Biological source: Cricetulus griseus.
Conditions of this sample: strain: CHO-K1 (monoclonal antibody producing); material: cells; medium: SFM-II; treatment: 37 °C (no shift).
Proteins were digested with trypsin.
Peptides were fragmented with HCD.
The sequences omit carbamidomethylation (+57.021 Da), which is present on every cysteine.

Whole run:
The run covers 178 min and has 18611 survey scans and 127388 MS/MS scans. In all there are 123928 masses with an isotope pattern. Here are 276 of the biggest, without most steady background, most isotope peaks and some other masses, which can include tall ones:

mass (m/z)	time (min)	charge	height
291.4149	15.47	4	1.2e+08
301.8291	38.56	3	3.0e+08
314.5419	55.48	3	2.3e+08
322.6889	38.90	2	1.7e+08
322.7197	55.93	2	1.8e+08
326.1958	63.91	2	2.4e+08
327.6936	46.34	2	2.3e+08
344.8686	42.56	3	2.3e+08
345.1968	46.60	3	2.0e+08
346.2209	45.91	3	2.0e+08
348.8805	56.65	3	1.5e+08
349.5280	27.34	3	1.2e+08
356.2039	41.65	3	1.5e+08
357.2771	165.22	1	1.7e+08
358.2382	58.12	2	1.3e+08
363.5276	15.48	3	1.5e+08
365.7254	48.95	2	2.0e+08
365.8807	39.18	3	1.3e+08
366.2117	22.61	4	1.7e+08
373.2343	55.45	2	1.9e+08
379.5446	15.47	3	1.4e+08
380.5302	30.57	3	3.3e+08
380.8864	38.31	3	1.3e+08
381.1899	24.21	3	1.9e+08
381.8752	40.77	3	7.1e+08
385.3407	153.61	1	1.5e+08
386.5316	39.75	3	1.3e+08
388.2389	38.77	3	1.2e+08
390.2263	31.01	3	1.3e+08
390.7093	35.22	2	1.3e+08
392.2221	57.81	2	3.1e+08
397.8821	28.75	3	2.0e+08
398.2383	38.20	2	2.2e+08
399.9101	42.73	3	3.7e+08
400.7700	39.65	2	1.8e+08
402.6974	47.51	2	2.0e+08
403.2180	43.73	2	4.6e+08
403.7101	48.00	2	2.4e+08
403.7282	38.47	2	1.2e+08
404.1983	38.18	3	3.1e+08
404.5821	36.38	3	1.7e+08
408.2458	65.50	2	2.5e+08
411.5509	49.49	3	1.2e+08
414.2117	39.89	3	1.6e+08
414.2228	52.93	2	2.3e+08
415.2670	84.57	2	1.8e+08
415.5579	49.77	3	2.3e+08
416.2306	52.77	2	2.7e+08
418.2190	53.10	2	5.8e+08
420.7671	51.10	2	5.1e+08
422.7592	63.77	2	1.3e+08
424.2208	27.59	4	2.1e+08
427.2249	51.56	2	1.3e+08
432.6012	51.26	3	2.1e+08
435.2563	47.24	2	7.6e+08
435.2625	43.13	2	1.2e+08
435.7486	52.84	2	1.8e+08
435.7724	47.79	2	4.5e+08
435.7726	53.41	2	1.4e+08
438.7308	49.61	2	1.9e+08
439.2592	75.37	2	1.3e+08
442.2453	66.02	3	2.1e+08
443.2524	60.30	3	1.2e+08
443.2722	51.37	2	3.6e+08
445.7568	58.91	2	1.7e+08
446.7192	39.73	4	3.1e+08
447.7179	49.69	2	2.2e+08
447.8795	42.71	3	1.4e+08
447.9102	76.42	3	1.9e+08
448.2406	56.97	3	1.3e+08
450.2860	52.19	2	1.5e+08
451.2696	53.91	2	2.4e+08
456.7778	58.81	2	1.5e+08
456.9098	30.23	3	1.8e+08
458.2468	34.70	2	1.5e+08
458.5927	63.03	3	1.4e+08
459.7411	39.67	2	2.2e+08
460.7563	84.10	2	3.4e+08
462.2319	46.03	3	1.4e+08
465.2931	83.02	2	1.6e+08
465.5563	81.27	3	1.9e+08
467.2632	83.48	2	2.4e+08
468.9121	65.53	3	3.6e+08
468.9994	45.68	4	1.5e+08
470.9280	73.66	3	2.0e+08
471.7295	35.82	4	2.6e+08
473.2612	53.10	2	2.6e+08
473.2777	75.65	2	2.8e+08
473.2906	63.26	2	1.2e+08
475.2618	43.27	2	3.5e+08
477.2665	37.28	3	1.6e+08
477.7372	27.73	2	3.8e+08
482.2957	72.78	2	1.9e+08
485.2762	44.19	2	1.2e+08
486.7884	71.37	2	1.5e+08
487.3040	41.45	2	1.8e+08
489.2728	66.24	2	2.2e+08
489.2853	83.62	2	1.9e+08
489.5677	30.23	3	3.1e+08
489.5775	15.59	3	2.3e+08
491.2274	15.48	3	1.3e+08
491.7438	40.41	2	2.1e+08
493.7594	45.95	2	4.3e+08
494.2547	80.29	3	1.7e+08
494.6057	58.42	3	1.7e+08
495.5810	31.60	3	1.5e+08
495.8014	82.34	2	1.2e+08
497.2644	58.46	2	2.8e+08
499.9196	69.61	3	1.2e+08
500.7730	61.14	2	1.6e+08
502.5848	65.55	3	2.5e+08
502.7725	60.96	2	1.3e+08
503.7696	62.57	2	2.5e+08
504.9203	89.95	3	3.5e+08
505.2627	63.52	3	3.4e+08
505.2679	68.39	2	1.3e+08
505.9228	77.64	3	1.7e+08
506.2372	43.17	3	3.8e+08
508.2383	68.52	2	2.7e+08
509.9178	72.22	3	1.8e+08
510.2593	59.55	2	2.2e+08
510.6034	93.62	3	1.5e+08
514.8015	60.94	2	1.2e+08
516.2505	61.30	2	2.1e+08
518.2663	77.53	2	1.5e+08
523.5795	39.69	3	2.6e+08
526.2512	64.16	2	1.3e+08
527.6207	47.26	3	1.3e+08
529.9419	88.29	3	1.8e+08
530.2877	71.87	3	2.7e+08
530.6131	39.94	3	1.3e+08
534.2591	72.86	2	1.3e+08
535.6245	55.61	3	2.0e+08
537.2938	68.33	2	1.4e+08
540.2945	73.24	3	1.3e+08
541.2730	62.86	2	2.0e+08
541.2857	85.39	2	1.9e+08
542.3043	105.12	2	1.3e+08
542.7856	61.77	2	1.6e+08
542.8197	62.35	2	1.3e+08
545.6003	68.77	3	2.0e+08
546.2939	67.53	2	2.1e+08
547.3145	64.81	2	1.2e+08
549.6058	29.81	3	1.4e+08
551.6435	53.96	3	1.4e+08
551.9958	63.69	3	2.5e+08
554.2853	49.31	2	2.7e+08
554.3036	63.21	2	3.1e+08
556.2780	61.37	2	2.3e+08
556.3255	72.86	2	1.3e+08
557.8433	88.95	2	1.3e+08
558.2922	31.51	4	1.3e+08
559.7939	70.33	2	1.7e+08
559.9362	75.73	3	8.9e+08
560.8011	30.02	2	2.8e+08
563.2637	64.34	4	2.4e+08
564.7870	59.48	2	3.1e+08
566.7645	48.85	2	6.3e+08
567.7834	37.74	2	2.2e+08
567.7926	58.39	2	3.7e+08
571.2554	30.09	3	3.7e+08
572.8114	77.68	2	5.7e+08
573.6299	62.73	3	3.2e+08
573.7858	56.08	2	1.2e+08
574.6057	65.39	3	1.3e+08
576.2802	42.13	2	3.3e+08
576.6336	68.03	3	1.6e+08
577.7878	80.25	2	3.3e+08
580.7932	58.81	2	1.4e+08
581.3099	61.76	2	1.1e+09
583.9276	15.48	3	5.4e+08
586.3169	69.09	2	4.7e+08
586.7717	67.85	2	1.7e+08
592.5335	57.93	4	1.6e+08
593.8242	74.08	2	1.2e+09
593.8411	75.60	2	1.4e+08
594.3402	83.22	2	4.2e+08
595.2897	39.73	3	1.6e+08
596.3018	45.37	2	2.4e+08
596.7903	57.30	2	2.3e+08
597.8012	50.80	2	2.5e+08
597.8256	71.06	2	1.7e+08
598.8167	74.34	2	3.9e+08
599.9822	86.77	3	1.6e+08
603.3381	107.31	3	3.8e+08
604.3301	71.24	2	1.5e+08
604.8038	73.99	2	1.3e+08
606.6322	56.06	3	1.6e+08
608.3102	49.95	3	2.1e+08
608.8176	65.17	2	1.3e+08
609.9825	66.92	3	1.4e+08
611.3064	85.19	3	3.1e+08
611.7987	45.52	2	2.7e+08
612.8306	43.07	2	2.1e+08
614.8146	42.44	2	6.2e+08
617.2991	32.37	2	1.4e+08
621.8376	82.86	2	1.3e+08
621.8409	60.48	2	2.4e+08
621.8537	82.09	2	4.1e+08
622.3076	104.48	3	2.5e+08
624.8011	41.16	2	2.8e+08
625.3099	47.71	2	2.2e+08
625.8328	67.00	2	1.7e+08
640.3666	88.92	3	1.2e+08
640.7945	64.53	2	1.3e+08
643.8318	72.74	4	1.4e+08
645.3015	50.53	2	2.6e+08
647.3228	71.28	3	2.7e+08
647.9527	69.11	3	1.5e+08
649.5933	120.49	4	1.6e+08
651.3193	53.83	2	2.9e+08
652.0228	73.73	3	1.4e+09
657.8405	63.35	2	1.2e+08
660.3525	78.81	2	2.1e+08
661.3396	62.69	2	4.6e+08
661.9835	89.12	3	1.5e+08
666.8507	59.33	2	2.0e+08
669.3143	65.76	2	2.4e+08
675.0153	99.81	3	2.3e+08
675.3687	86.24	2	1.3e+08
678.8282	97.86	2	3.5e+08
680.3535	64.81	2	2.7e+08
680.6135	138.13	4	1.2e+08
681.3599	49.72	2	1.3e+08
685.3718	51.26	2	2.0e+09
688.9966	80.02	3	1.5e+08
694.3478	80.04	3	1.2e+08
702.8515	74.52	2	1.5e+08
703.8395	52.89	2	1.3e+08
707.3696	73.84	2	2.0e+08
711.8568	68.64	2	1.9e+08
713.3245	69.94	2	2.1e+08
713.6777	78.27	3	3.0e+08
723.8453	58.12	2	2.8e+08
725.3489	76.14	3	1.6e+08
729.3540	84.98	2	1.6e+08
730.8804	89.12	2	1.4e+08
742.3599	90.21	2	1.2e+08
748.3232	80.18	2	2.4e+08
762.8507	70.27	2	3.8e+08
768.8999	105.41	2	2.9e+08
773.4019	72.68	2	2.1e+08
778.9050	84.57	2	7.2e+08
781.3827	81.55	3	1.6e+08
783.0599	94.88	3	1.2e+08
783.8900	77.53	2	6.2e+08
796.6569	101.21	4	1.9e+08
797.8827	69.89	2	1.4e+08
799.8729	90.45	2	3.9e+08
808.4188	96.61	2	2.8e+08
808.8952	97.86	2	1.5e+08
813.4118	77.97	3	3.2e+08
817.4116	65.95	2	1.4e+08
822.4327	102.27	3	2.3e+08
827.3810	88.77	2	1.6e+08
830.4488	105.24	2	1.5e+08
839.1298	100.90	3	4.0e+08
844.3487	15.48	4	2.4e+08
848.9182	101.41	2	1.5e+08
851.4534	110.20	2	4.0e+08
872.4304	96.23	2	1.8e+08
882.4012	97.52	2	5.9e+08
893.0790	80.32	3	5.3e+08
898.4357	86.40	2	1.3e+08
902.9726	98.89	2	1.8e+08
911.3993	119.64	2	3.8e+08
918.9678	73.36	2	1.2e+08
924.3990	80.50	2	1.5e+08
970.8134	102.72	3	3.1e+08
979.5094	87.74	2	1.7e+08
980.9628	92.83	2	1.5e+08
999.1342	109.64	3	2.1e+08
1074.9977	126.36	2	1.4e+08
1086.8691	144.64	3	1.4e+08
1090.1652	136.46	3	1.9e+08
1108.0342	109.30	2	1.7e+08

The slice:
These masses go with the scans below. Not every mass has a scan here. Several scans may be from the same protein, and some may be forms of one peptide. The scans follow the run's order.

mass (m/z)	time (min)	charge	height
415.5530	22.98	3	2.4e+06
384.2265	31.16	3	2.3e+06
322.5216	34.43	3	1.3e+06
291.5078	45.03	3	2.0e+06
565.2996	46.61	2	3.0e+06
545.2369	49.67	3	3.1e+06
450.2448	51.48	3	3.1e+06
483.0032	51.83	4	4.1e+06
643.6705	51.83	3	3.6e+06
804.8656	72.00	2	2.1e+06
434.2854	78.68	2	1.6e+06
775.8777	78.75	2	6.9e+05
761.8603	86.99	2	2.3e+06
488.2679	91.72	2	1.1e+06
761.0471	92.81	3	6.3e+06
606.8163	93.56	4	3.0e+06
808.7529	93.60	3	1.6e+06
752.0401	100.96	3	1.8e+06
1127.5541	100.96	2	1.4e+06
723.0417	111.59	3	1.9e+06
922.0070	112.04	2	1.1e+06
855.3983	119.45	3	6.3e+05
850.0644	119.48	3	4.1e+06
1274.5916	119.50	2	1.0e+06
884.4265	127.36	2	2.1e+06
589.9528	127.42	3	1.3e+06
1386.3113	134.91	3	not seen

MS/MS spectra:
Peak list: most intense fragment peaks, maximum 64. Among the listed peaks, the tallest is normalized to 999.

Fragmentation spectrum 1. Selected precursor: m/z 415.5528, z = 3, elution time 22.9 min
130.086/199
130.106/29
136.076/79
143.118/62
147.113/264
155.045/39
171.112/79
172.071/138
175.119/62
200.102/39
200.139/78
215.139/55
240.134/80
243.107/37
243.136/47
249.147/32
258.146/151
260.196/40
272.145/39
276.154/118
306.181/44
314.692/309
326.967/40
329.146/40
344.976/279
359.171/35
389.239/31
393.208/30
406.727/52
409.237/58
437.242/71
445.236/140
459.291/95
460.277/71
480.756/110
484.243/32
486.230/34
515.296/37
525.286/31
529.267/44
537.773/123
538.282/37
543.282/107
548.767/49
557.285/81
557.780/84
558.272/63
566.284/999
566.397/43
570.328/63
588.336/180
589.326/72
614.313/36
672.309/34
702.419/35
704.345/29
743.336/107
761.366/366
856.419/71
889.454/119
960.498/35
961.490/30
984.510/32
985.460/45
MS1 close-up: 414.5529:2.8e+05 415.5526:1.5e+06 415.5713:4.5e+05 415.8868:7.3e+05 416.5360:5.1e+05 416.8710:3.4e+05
Peak labels:
147.113 → y1
276.154 → y2
389.239 → y3
460.277 → y4
704.345 → y6
761.366 → y7
889.454 → y8
445.236 → y8++
960.498 → y9
480.756 → y9++
537.773 → y10++
566.284 → y11++
171.112 → b2
856.419 → b9
130.086 → y1-NH3
258.146 → y2-H2O
529.267 → y10-NH3++
557.285 → y11-H2O++
143.118 → a2
172.071 → GN internal
200.139 → AK internal
215.139 → LE-CO internal
243.107 → GNA internal
243.136 → LE internal
Proposed peptide: IGNAKGDEALEK
Posterior probability: 0.99
Source protein: Phosphoserine aminotransferase (Psat1, A0A8C2QFJ2)

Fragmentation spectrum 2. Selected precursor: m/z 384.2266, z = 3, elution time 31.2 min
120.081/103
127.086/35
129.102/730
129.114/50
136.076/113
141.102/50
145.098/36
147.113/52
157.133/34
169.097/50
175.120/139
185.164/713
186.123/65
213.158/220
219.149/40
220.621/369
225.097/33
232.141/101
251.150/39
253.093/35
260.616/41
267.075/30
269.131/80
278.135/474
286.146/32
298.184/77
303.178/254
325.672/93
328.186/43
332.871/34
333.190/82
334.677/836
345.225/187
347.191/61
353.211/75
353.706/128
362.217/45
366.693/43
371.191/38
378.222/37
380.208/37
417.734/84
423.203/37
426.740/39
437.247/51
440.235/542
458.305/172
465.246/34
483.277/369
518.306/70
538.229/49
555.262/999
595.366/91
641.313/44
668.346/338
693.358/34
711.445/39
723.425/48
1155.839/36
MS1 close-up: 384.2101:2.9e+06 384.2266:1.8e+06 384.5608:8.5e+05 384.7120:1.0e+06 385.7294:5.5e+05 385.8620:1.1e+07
Peak labels:
175.120 → y1
232.141 → y2
345.225 → y3
458.305 → y4
595.366 → y5
298.184 → y5++
723.425 → y6
362.217 → y6++
426.740 → y7++
483.277 → y8++
186.123 → b2
693.358 → b6
347.191 → b6++
353.706 → y6-NH3++
417.734 → y7-H2O++
169.097 → b2-NH3
141.102 → b3-H2O++
378.222 → prec-H2O+++
371.191 → LEQ internal
129.114 → imm R
Proposed peptide: GKLEQHLIGR
Posterior probability: 0.99
Source protein: Elongation factor-like GTPase 1 (Efl1, A0A9J7FRL8)

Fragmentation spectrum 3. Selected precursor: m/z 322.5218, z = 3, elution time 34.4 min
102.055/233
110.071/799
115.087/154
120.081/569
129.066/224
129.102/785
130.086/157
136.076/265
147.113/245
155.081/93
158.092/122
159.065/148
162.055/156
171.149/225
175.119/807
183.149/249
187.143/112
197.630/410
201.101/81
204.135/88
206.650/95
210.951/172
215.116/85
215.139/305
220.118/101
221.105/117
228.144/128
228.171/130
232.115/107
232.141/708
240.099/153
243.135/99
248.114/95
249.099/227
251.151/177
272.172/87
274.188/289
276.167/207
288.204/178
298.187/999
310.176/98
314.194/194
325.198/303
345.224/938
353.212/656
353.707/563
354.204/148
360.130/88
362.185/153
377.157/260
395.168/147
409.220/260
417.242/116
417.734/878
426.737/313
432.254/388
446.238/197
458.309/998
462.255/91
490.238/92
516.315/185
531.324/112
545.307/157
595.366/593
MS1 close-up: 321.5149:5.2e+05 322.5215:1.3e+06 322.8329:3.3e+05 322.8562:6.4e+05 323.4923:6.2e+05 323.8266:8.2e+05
Compared with scan 2, this peptide measures about 185.11 Da lighter. Shared peaks include scan 2's y1, y2, y3, y4, y5, y5++ and y7++.
Peak labels:
175.119 → y1
232.141 → y2
345.224 → y3
458.309 → y4
595.366 → y5
298.187 → y5++
426.737 → y7++
243.135 → b2
158.092 → y1-NH3
215.116 → y2-NH3
353.707 → y6-NH3++
417.734 → y7-H2O++
490.238 → b4-H2O
215.139 → a2
251.151 → HL internal
377.157 → EQH-H2O internal
395.168 → EQH internal
102.055 → imm E
110.071 → imm H
Proposed peptide: LEQHLIGR
Posterior probability: 0.99
Source protein: Elongation factor-like GTPase 1 (Efl1, A0A9J7FRL8)

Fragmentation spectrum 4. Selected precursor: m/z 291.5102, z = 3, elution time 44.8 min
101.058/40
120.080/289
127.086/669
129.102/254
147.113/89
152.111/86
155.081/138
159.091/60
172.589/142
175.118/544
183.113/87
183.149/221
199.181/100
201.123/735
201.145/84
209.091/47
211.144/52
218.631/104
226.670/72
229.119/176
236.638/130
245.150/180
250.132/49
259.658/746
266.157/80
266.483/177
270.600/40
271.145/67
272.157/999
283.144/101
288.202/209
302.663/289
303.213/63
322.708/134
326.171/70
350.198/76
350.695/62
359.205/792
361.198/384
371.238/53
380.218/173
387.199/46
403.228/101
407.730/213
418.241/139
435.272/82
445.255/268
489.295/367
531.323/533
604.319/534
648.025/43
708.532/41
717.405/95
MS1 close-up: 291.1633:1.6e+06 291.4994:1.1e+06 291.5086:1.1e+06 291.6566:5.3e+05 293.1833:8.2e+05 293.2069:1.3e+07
Peak labels:
147.113 → y1
303.213 → y2
152.111 → y2++
418.241 → y3
531.323 → y4
322.708 → y5++
380.218 → y6++
229.119 → b2
129.102 → y1-H2O
201.123 → a2
Proposed peptide: IDLLDRK
Posterior probability: 0.99
Source protein: Tyrosine--tRNA ligase (Yars1, A0A8C2LU27)

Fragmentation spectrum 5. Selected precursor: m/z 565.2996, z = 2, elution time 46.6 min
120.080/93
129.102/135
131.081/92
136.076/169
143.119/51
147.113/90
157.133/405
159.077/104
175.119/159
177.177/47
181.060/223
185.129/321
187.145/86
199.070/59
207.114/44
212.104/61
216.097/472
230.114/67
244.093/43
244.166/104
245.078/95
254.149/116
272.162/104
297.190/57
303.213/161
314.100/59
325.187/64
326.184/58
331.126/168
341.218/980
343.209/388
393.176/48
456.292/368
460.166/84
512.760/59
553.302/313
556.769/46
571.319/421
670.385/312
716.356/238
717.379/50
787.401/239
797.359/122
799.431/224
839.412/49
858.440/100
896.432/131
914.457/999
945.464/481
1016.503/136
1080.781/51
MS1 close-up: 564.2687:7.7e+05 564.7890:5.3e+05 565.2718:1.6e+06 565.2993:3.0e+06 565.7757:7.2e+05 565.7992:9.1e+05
Peak labels:
147.113 → y1
244.166 → y2
341.218 → y3
553.302 → y5
716.356 → y6
787.401 → y7
858.440 → y8
945.464 → y9
1016.503 → y10
185.129 → b2
272.162 → b3
129.102 → y1-H2O
254.149 → b3-H2O
325.187 → b4-H2O
157.133 → a2
131.081 → AS-CO internal
159.077 → AS internal
212.104 → ASA-H2O internal
230.114 → ASA internal
393.176 → SAAY internal
136.076 → imm Y
Proposed peptide: LASAAYPDPPK
Posterior probability: 0.99
Source protein: Tyrosine--tRNA ligase (Yars1, A0A8C2LU27)
Another precursor seems to contribute: SQDEVDIPAR, charge 2, m/z 565.27; its peaks: y1 175.119, b2 216.097, b3 331.126, y3 343.209, y4 456.292, b4 460.166, y5 571.319, y6 670.385, y7 799.431, y8 914.457

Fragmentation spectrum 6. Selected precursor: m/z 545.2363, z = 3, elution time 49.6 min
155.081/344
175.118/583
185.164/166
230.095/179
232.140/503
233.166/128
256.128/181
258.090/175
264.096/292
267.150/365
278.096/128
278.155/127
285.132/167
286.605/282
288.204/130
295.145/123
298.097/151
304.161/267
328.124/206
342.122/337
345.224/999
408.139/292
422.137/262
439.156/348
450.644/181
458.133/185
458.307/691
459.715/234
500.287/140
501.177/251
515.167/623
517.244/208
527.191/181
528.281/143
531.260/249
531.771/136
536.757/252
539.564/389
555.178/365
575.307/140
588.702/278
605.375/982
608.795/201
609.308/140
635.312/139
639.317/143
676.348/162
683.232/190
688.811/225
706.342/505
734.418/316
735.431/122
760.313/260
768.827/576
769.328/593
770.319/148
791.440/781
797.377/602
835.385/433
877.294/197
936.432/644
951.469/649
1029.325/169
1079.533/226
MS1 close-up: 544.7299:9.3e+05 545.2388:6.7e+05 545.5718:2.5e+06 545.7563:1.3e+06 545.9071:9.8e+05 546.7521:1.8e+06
Peak labels:
175.118 → y1
232.140 → y2
345.224 → y3
458.307 → y4
605.375 → y5
734.418 → y6
791.440 → y7
951.469 → y8
1079.533 → y9
608.795 → y10++
688.811 → y11++
768.827 → y12++
258.090 → b2
555.178 → b4
278.096 → b4++
683.232 → b5
342.122 → b5++
422.137 → b6++
450.644 → b7++
1029.325 → b8
515.167 → b8++
588.702 → b9++
531.260 → y9-H2O++
760.313 → y12-NH3++
230.095 → a2
539.564 → prec-NH3+++
298.097 → CH internal
769.328 → y12++ M+1
Proposed peptide: PCCHQCGEFIIGR
Posterior probability: 0.99
Source protein: LIM and senescent cell antigen-like-containing domain protein (I79_010647, G3HJ13)

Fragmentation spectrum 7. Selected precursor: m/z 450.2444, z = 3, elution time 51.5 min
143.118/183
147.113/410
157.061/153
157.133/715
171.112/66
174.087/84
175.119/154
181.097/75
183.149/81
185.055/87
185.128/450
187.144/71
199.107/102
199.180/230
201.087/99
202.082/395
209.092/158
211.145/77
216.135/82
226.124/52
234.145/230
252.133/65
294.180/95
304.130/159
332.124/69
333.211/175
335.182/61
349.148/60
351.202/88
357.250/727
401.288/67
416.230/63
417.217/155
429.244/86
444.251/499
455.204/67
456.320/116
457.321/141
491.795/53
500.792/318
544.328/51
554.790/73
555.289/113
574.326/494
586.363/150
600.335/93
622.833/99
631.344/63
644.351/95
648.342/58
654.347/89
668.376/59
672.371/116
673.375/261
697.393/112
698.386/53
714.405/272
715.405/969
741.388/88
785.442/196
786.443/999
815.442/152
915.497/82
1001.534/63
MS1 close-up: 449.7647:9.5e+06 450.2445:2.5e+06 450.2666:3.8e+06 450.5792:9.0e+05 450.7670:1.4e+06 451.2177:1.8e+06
Peak labels:
147.113 → y1
234.145 → y2
333.211 → y3
644.351 → y6
444.251 → y8++
500.792 → y9++
574.326 → y10++
631.344 → y11++
202.082 → b2
349.148 → b3
216.135 → y2-H2O
491.795 → y9-H2O++
622.833 → y11-NH3++
185.055 → b2-NH3
332.124 → b3-NH3
174.087 → a2
Proposed peptide: SNFLSRPVDVSK
Posterior probability: 0.99
Source protein: Phosphoserine aminotransferase (Psat1, A0A8C2QFJ2)

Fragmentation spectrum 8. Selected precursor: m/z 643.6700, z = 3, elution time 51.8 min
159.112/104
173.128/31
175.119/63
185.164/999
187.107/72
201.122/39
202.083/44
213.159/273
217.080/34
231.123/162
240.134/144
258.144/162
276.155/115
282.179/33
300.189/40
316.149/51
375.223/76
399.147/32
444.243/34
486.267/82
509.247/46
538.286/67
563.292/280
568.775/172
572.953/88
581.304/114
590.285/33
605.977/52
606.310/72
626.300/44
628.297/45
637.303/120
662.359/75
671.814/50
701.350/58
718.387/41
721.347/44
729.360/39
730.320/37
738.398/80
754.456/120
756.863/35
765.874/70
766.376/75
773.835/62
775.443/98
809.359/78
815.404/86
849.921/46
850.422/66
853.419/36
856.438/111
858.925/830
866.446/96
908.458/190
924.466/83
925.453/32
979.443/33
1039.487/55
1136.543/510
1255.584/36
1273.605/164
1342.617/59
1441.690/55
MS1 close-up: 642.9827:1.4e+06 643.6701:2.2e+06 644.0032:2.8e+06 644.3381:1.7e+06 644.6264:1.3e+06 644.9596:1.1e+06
Peak labels:
276.155 → y2
375.223 → y3
538.286 → y4
738.398 → y6
853.419 → y7
924.466 → y8
1039.487 → y9
1136.543 → y10
568.775 → y10++
1273.605 → y11
637.303 → y11++
701.350 → y12++
765.874 → y13++
815.404 → y14++
858.925 → y15++
572.953 → y15+++
908.458 → y16++
605.977 → y16+++
213.159 → b2
300.189 → b3
258.144 → y2-H2O
1255.584 → y11-H2O
628.297 → y11-H2O++
756.863 → y13-H2O++
849.921 → y15-H2O++
282.179 → b3-H2O
775.443 → b7-H2O
185.164 → a2
159.112 → VS-CO internal
173.128 → SL-CO internal
187.107 → VS internal
201.122 → SL internal
316.149 → SVE internal
399.147 → PDAD internal
444.243 → SVEK internal
606.310 → y16+++ M+1
766.376 → y13++ M+1
850.422 → y15-H2O++ M+1
Proposed peptide: IVSVEKHPDADSLYVEK
Posterior probability: 0.99
Source protein: Tyrosine--tRNA ligase (Yars1, A0A8C2LU27)

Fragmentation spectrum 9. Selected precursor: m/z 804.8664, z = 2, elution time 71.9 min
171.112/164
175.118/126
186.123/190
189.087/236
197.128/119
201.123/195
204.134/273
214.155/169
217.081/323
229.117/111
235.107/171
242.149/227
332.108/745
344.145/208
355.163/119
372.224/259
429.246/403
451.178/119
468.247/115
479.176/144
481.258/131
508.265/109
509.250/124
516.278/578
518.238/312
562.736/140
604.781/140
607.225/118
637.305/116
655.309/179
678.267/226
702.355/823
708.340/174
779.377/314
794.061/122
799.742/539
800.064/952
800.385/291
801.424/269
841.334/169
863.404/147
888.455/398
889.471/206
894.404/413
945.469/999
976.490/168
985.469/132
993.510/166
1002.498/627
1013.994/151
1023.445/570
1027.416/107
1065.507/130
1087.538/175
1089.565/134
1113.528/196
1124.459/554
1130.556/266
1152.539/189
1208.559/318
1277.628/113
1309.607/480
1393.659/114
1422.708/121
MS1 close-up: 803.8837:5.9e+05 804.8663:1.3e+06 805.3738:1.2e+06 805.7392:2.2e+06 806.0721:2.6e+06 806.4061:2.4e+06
Peak labels:
204.134 → y2
372.224 → y4
429.246 → y5
516.278 → y6
702.355 → y7
801.424 → y8
888.455 → y9
1002.498 → y10
1130.556 → y11
1277.628 → y12
217.081 → b2
332.108 → b3
479.176 → b4
186.123 → y2-H2O
985.469 → y10-NH3
1113.528 → y11-NH3
189.087 → a2
451.178 → a4
Proposed peptide: SEDFQNSVWSGPAGK
Posterior probability: 0.99
Source protein: Elongation factor-like GTPase 1 (Efl1, A0A9J7FRL8)
Another precursor seems to contribute: QLFHPEQLITGKEDAANNYAR, charge 3, m/z 805.74; its peaks: y1 175.118, b2 242.149, y5 637.305, y6 708.340, y7 779.377, y8 894.404, b8 993.510, y9 1023.445, y11 1208.559, y12 1309.607

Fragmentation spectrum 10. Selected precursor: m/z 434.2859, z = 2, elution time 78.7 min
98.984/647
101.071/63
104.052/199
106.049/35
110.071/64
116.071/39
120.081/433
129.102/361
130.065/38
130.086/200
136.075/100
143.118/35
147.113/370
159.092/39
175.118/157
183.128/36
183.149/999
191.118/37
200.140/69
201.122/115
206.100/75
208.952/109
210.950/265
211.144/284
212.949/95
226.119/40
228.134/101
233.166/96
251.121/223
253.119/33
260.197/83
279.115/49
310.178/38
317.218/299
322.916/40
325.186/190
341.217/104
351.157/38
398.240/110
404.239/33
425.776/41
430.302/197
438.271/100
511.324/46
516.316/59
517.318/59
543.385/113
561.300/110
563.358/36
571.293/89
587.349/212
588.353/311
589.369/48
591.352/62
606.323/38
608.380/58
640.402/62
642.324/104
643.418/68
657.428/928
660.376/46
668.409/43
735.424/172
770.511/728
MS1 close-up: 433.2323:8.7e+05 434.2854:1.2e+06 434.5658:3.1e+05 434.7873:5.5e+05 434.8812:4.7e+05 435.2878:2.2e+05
Peak labels:
147.113 → y1
260.197 → y2
317.218 → y3
430.302 → y4
543.385 → y5
657.428 → y6
770.511 → y7
211.144 → b2
325.186 → b3
438.271 → b4
608.380 → b6
129.102 → y1-H2O
130.086 → y1-NH3
640.402 → y6-NH3
591.352 → b6-NH3
183.149 → a2
425.776 → prec-NH3++
200.140 → LN-CO internal
228.134 → LN internal
341.217 → LNL internal
398.240 → NLIG internal
Proposed peptide: PLNLIGLK
Posterior probability: 0.99
Source protein: Phosphoserine aminotransferase (Psat1, A0A8C2QFJ2)

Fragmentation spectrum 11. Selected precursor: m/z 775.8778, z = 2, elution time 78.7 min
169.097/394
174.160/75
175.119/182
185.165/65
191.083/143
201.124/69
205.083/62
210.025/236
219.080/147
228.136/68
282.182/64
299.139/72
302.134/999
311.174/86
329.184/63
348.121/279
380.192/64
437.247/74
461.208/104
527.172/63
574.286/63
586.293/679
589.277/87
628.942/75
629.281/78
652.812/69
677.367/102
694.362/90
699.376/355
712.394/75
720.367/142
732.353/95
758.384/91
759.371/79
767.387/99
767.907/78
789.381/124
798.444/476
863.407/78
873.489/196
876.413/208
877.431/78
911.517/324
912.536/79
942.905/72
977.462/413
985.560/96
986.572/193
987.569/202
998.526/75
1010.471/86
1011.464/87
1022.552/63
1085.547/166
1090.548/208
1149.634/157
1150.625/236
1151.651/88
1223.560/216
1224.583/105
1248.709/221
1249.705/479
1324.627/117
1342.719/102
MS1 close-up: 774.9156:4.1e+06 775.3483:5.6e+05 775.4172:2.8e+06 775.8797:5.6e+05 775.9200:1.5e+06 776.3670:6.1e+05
Peak labels:
589.277 → y5
789.381 → y7
876.413 → y8
977.462 → y9
1090.548 → y10
732.353 → y13++
219.080 → b2
348.121 → b3
461.208 → b4
574.286 → b5
191.083 → a2
Proposed peptide: SMELLTSSLNEGRN
Posterior probability: 0.99
Source protein: Elongation factor-like GTPase 1 (Efl1, A0A9J7FRL8)

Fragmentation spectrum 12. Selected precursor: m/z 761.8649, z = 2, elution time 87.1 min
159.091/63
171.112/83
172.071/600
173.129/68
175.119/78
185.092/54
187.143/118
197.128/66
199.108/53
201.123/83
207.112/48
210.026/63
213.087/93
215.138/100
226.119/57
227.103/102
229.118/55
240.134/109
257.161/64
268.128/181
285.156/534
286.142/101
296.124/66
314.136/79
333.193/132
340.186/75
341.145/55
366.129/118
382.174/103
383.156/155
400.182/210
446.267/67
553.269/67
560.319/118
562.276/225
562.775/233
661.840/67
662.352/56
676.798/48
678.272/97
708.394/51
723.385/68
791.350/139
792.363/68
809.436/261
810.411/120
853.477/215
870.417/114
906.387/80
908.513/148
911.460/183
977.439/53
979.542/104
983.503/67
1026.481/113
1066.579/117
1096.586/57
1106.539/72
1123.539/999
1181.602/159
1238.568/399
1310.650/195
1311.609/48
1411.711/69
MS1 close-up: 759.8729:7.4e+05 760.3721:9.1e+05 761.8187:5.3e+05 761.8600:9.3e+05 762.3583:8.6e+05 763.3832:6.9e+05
Peak labels:
333.193 → y2
560.319 → y4
723.385 → y5
810.411 → y6
911.460 → y7
1026.481 → y8
1123.539 → y9
562.276 → y9++
1238.568 → y10
172.071 → b2
285.156 → b3
400.182 → b4
553.269 → y9-H2O++
268.128 → b3-NH3
382.174 → b4-H2O
383.156 → b4-NH3
257.161 → a3
171.112 → GL internal
185.092 → DP-CO internal
201.123 → LD-CO internal
213.087 → DP internal
229.118 → LD internal
296.124 → PDT-H2O internal
314.136 → PDT internal
678.272 → PDTSYN internal
159.091 → imm W
562.775 → y9++ M+1
Proposed peptide: NGLDPDTSYNIWK
Posterior probability: 0.90
Source protein: Dehydrogenase/reductase 7 (LOC100752553, G3IAP8)

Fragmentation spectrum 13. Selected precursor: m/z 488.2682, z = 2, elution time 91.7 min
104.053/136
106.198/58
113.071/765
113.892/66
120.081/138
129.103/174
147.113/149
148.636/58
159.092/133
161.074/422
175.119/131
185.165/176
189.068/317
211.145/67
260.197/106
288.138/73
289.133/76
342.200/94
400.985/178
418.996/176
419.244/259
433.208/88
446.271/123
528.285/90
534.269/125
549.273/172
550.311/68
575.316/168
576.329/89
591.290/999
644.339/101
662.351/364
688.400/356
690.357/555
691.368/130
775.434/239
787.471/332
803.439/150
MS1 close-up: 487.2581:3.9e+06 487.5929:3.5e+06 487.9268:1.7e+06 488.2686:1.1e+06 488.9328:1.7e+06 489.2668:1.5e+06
Peak labels:
147.113 → y1
260.197 → y2
446.271 → y3
575.316 → y4
688.400 → y5
787.471 → y6
189.068 → b2
288.138 → b3
129.103 → y1-H2O
161.074 → a2
342.200 → VLE internal
104.053 → imm M
159.092 → imm W
Proposed peptide: GMVLEWIK
Posterior probability: 0.99
Source protein: Phosphoserine aminotransferase (Psat1, A0A8C2QFJ2)

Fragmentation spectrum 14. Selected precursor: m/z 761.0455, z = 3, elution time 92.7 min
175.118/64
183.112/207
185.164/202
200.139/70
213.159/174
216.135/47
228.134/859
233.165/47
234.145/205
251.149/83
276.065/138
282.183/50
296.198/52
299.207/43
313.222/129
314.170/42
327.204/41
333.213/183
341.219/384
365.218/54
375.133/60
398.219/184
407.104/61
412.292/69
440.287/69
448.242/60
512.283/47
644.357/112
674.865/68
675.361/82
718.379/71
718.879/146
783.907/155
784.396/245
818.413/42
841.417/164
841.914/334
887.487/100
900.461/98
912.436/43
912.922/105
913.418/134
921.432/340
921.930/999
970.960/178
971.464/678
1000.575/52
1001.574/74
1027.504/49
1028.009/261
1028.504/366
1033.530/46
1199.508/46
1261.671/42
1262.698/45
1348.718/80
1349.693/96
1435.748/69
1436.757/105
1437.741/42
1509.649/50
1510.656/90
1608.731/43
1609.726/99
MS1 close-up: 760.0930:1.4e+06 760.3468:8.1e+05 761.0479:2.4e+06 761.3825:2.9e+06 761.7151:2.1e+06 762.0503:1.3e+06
Relative to scan 7, the neutral mass is about 932.40 Da heavier. The peaks in common include that scan's y2, y3 and y6.
Peak labels:
234.145 → y2
333.213 → y3
448.242 → y4
644.357 → y6
887.487 → y8
1000.575 → y9
1261.671 → y11
1348.718 → y12
674.865 → y12++
1435.748 → y13
718.379 → y13++
783.907 → y14++
841.417 → y15++
921.432 → y16++
970.960 → y17++
1027.504 → y18++
228.134 → b3
341.219 → b4
440.287 → b5
216.135 → y2-H2O
314.170 → y6-NH3++
912.436 → y16-H2O++
912.922 → y16-NH3++
200.139 → a3
313.222 → a4
412.292 → a5
375.133 → VCD internal
407.104 → CDM internal
675.361 → y12++ M+1
913.418 → y16-NH3++ M+1
1436.757 → y13 M+1
Proposed peptide: GAVLVCDMSSNFLSRPVDVSK
Posterior probability: 0.99
Source protein: Phosphoserine aminotransferase (Psat1, A0A8C2QFJ2)

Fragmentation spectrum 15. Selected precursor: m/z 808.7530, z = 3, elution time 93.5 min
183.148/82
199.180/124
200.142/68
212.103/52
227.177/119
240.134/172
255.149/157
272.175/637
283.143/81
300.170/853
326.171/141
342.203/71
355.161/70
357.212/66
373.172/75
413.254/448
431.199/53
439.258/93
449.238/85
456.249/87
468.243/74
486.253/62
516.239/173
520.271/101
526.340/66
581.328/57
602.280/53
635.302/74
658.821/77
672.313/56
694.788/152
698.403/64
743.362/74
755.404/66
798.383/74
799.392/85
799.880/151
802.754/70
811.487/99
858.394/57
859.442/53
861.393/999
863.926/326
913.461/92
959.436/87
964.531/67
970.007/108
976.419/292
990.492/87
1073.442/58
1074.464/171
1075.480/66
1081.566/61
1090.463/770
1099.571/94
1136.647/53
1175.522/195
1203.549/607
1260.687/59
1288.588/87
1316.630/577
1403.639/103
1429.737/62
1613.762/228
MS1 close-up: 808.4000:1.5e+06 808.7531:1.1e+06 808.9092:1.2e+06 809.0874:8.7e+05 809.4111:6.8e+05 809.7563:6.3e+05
Peak labels:
743.362 → y7
858.394 → y8
959.436 → y9
1074.464 → y10
1175.522 → y11
1288.588 → y12
1403.639 → y13
1613.762 → y15
863.926 → y16++
913.461 → y17++
970.007 → y18++
373.172 → b3
486.253 → b4
300.170 → b5++
698.403 → b6
811.487 → b7
1136.647 → b10
798.383 → y15-H2O++
240.134 → b2-H2O
355.161 → b3-H2O
468.243 → b4-H2O
581.328 → b5-H2O
802.754 → prec-H2O+++
326.171 → PLD internal
342.203 → DIL internal
357.212 → KDI internal
Proposed peptide: EKDILVLPLDLTDTDSHEAATK
Posterior probability: 0.99
Source protein: Dehydrogenase/reductase 7 (LOC100752553, G3IAP8)
Another precursor seems to contribute: WLLLNDPEDASSGAK, charge 2, m/z 808.40; its peaks: b3 413.254, y6 520.271, b4 526.340, b6 755.404, y9 861.393, y10 976.419, y11 1090.463, y12 1203.549, y13 1316.630

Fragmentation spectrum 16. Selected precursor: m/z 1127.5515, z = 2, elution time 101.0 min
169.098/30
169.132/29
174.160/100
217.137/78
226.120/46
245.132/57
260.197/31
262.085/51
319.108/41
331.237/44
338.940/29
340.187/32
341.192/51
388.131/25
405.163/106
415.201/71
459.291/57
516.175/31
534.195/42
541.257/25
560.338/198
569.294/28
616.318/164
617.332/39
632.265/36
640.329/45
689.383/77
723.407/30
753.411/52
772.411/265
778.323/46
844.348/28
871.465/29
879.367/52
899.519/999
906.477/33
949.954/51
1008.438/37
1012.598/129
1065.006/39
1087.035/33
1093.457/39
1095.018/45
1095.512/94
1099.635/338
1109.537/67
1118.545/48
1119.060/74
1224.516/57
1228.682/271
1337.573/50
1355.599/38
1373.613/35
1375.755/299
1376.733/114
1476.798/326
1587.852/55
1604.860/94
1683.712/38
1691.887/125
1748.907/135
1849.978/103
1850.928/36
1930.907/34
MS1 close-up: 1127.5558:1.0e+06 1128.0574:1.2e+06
Peak labels:
260.197 → y2
331.237 → y3
459.291 → y4
560.338 → y5
689.383 → y6
899.519 → y8
1012.598 → y9
1099.635 → y10
1228.682 → y11
1375.755 → y12
1476.798 → y13
1604.860 → y14
1691.887 → y15
1748.907 → y16
245.132 → b2
405.163 → b3
778.323 → b7
879.367 → b8
1355.599 → b12
1008.438 → b9-H2O
217.137 → a2
1118.545 → prec-H2O++
262.085 → CT internal
319.108 → CTG internal
340.187 → PLE internal
569.294 → PLETQ internal
640.329 → PLETQA internal
Proposed peptide: LMCTGSQTFESLPLETQALK
Posterior probability: 0.99
Source protein: Elongation factor-like GTPase 1 (Efl1, A0A9J7FRL8)

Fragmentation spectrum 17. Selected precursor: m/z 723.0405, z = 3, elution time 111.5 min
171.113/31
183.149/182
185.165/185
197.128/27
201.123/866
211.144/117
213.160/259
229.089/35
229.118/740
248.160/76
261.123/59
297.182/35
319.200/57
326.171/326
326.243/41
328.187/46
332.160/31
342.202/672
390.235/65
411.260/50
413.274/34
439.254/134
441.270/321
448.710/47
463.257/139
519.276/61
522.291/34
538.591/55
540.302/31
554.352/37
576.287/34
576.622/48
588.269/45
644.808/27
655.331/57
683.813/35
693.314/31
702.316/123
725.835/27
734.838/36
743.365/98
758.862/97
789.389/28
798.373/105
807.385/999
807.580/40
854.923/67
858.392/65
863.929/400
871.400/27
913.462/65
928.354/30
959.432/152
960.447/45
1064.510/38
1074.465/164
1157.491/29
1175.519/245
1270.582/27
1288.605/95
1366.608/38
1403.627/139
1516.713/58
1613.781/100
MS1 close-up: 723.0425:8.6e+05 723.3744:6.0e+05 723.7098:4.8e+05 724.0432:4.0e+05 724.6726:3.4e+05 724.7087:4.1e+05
Against scan 15, the neutral mass is about 257.14 Da lighter. Recurring here: that scan's y9, y10, y11, y12, y13, y15, y16++ and y17++. Shifted by that mass: that scan's b4 to 229.118 (b2 here), b6 to 441.270 (b4 here), b7 to 554.352 (b5 here).
Peak labels:
248.160 → y2
319.200 → y3
390.235 → y4
519.276 → y5
743.365 → y7
858.392 → y8
959.432 → y9
1074.465 → y10
1175.519 → y11
588.269 → y11++
1288.605 → y12
644.808 → y12++
1403.627 → y13
702.316 → y13++
1516.713 → y14
758.862 → y14++
1613.781 → y15
807.385 → y15++
863.929 → y16++
913.462 → y17++
229.118 → b2
342.202 → b3
441.270 → b4
554.352 → b5
1157.491 → y11-H2O
1270.582 → y12-H2O
693.314 → y13-H2O++
798.373 → y15-H2O++
854.923 → y16-H2O++
201.123 → a2
413.274 → a4
183.149 → LP-CO internal
185.165 → LV-CO internal
211.144 → LP internal
213.160 → LV internal
326.171 → PLD internal
326.243 → ILV internal
439.254 → LPLD internal
540.302 → PLDLT internal
655.331 → PLDLTD internal
Proposed peptide: DILVLPLDLTDTDSHEAATK
Posterior probability: 0.99
Source protein: Dehydrogenase/reductase 7 (LOC100752553, G3IAP8)

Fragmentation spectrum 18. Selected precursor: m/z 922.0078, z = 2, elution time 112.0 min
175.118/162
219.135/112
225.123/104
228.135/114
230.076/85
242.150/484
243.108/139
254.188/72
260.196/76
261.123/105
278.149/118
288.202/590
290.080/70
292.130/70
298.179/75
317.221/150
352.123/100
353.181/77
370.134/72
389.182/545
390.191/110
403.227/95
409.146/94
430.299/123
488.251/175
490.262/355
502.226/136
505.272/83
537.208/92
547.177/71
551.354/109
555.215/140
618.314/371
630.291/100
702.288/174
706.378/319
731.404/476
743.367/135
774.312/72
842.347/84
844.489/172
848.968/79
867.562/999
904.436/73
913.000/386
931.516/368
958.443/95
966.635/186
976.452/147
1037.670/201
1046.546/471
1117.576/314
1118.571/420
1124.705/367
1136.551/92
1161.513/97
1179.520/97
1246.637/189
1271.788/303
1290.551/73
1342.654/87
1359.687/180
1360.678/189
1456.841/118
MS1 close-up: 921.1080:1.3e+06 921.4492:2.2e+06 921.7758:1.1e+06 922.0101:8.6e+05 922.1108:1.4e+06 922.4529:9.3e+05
Compared with scan 10, the neutral mass is about 975.44 Da heavier. The peaks in common include that scan's y2, y3 and y4.
Peak labels:
260.196 → y2
317.221 → y3
430.299 → y4
867.562 → y8
966.635 → y9
1037.670 → y10
1124.705 → y11
1271.788 → y12
1456.841 → y14
243.108 → b3
976.452 → b11
848.968 → y18-H2O++
370.134 → b5-NH3
555.215 → b7-NH3
702.288 → b8-NH3
958.443 → b11-H2O
913.000 → prec-H2O++
551.354 → PLNLI internal
Proposed peptide: QGGGSGQFSAVPLNLIGLK
Posterior probability: 0.99
Source protein: Phosphoserine aminotransferase (Psat1, A0A8C2QFJ2)

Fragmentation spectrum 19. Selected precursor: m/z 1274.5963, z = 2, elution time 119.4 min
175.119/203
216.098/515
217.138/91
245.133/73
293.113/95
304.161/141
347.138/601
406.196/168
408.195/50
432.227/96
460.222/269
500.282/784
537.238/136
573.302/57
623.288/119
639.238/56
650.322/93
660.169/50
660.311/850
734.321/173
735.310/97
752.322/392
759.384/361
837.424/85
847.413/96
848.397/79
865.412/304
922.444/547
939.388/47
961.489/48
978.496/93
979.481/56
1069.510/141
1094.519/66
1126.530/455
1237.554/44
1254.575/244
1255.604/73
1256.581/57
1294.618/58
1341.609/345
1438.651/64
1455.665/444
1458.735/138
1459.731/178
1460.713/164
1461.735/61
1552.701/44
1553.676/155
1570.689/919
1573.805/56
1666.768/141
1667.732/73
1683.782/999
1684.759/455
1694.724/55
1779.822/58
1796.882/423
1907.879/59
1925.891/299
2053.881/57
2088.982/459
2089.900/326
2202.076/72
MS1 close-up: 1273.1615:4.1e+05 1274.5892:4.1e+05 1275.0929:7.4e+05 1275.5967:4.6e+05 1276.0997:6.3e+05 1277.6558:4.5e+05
Peak labels:
175.119 → y1
304.161 → y2
500.282 → y4
660.311 → y5
759.384 → y6
922.444 → y7
1069.510 → y8
1126.530 → y9
1254.575 → y10
1341.609 → y11
1455.665 → y12
1570.689 → y13
1683.782 → y14
1796.882 → y15
1925.891 → y16
2088.982 → y17
2202.076 → y18
216.098 → b2
347.138 → b3
460.222 → b4
623.288 → b5
752.322 → b6
865.412 → b7
978.496 → b8
1237.554 → y10-NH3
1438.651 → y12-NH3
1552.701 → y13-H2O
1553.676 → y13-NH3
1666.768 → y14-NH3
1779.822 → y15-NH3
1907.879 → y16-H2O
734.321 → b6-H2O
735.310 → b6-NH3
847.413 → b7-H2O
848.397 → b7-NH3
432.227 → a4
217.138 → MI-CO internal
245.133 → MI internal
293.113 → YE internal
406.196 → IYE internal
408.195 → MIY internal
537.238 → MIYE internal
Proposed peptide: SQMIYEIIDNSQGFYVCPVER
Posterior probability: 0.99
Source protein: Phosphoserine aminotransferase (Psat1, A0A8C2QFJ2)

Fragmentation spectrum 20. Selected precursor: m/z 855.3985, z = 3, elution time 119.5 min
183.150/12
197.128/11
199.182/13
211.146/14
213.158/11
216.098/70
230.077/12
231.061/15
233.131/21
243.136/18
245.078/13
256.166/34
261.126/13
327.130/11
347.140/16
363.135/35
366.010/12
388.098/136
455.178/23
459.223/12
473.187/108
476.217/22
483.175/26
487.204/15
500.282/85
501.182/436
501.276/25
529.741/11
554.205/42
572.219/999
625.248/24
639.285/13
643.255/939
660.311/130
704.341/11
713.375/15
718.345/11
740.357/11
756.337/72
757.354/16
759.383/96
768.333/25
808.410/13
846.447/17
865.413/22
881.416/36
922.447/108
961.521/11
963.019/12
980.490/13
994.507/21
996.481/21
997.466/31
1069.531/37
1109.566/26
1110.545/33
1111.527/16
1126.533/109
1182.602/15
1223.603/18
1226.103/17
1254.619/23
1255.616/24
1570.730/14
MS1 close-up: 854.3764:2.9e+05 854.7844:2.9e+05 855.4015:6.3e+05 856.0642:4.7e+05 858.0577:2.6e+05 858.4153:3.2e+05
Relative to scan 19, the neutral mass is about 16.00 Da heavier. The peaks in common include scan 19's b2, y4, y5, y6, y7, y8 and y9. Moved by the same mass: scan 19's b3 to 363.135, b4 to 476.217, b5 to 639.285, b6 to 768.333, b7 to 881.416.
Peak labels:
500.282 → y4
660.311 → y5
759.383 → y6
922.447 → y7
1069.531 → y8
1126.533 → y9
216.098 → b2
363.135 → b3
476.217 → b4
639.285 → b5
768.333 → b6
881.416 → b7
994.507 → b8
Proposed peptide: SQM[+15.9949]IYEIIDNSQGFYVCPVER
Posterior probability: 0.99
Source protein: Phosphoserine aminotransferase (Psat1, A0A8C2QFJ2)

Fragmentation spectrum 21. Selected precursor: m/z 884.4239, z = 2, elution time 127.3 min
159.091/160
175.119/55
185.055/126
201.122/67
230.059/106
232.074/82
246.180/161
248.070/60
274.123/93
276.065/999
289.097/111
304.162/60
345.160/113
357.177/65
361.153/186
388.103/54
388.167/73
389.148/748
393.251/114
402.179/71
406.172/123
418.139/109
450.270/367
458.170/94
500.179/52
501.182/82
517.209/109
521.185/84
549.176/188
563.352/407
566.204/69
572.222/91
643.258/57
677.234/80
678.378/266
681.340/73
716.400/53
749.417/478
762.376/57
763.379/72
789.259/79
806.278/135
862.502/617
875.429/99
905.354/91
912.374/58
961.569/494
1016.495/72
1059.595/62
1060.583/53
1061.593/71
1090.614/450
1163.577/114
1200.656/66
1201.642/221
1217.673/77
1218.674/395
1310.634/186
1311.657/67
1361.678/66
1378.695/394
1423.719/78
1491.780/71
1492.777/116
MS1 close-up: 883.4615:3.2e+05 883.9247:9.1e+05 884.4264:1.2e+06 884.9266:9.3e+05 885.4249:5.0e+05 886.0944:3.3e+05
Peak labels: no ion series assigned
Proposed peptide: unknown
Some peaks fit a peptide that may have been co-isolated: ACLIFFDEIDAIGGAR, charge 2, m/z 884.43; its peaks: y1 175.119, b2 232.074, b3 345.160, y10 1016.495, y11 1163.577, y12 1310.634, y13 1423.719

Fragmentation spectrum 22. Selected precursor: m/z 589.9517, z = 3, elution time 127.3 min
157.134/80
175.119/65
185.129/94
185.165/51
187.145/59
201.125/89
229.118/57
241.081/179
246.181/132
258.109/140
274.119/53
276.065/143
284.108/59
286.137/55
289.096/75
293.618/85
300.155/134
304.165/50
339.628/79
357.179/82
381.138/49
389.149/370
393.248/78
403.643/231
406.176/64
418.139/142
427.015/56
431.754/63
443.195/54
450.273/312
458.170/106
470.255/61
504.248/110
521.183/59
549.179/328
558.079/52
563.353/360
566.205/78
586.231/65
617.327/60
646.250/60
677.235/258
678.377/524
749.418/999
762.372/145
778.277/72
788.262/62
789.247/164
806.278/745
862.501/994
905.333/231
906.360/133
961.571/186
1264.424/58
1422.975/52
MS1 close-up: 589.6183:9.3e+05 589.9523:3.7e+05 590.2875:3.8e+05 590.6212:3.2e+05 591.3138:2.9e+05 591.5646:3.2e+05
Peak labels: no ion series assigned
Proposed peptide: unassigned

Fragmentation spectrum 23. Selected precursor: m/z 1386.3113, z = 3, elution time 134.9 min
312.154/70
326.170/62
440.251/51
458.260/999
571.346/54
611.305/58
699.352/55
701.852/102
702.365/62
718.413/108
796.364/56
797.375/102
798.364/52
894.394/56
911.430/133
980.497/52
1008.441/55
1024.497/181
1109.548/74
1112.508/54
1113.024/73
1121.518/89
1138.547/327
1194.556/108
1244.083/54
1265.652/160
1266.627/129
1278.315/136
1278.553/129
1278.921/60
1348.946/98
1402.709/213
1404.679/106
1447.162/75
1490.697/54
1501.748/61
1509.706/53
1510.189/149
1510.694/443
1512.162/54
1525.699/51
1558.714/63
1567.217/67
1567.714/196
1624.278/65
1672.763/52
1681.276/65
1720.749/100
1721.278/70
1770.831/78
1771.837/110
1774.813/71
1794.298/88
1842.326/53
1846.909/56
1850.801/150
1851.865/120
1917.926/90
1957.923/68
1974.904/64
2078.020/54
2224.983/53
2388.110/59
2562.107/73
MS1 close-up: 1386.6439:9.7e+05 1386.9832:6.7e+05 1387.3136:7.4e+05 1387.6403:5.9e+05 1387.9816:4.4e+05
Peak labels:
458.260 → y4
571.346 → y5
718.413 → y6
980.497 → y8
1109.548 → y9
1265.652 → y11
1402.709 → y12
701.852 → y12++
1501.748 → y13
1112.508 → y19++
1510.189 → y26++
1567.217 → y27++
326.170 → b3
611.305 → b6
797.375 → b7
911.430 → b8
1024.497 → b9
1138.547 → b10
1770.831 → b16
440.251 → y4-H2O
1558.714 → y27-NH3++
894.394 → b8-NH3
1121.518 → b10-NH3
1490.697 → b14-H2O
312.154 → PDV internal
1510.694 → y26++ M+1
1567.714 → y27++ M+1
1771.837 → b16 M+1
Proposed peptide: IPDPSTWNLNPDASYVYFCANETVHGVEFDFIPDVK
Posterior probability: 0.90
Source protein: Phosphoserine aminotransferase (Psat1, A0A8C2QFJ2)

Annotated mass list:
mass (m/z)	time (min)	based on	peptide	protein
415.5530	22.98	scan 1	IGNAKGDEALEK	Psat1
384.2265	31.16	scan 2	GKLEQHLIGR	Efl1
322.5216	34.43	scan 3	LEQHLIGR	Efl1
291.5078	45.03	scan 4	IDLLDRK	Yars1
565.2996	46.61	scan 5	LASAAYPDPPK	Yars1
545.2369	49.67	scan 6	PCCHQCGEFIIGR	LIM and senescent cell antigen-like-containing domain protein (G3HJ13)
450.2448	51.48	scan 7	SNFLSRPVDVSK	Psat1
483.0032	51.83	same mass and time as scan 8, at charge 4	IVSVEKHPDADSLYVEK	Yars1
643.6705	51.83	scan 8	IVSVEKHPDADSLYVEK	Yars1
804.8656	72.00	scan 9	SEDFQNSVWSGPAGK	Efl1
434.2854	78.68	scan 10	PLNLIGLK	Psat1
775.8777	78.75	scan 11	SMELLTSSLNEGRN	Efl1
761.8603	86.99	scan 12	NGLDPDTSYNIWK	Dehydrogenase/reductase 7 (G3IAP8)
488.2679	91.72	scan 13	GMVLEWIK	Psat1
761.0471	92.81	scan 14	GAVLVCDMSSNFLSRPVDVSK	Psat1
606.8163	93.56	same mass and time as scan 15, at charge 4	EKDILVLPLDLTDTDSHEAATK	Dehydrogenase/reductase 7 (G3IAP8)
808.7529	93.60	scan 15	EKDILVLPLDLTDTDSHEAATK	Dehydrogenase/reductase 7 (G3IAP8)
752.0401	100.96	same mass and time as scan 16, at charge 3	LMCTGSQTFESLPLETQALK	Efl1
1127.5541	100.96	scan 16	LMCTGSQTFESLPLETQALK	Efl1
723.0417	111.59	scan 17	DILVLPLDLTDTDSHEAATK	Dehydrogenase/reductase 7 (G3IAP8)
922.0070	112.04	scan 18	QGGGSGQFSAVPLNLIGLK	Psat1
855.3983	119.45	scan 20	SQM[+15.9949]IYEIIDNSQGFYVCPVER	Psat1
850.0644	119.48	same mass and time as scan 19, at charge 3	SQMIYEIIDNSQGFYVCPVER	Psat1
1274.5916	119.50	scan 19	SQMIYEIIDNSQGFYVCPVER	Psat1
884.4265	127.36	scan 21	unknown	-
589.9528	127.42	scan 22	unknown	-
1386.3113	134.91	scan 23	IPDPSTWNLNPDASYVYFCANETVHGVEFDFIPDVK	Psat1

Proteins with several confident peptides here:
- Scans 1, 7, 10, 13, 14, 18, 19, 20 and 23: 8 peptides of Phosphoserine aminotransferase (Psat1, A0A8C2QFJ2). These scans cover residues 76-94, 134-190, 252-259, 275-295 and 307-318 of its 370 residues.
- Scans 2, 3, 9, 11 and 16: 5 peptides of Elongation factor-like GTPase 1 (Efl1, A0A9J7FRL8). These scans cover residues 377-396, 775-788, 805-814 and 840-854 of its 1127 residues.
- Scans 4, 5 and 8: 3 peptides of Tyrosine--tRNA ligase (Yars1, A0A8C2LU27). These scans cover residues 268-274, 372-382 and 411-427 of its 564 residues.
- Scans 12, 15 and 17: 3 peptides of Dehydrogenase/reductase 7 (LOC100752553, G3IAP8). These scans cover residues 102-123 and 322-334 of its 338 residues.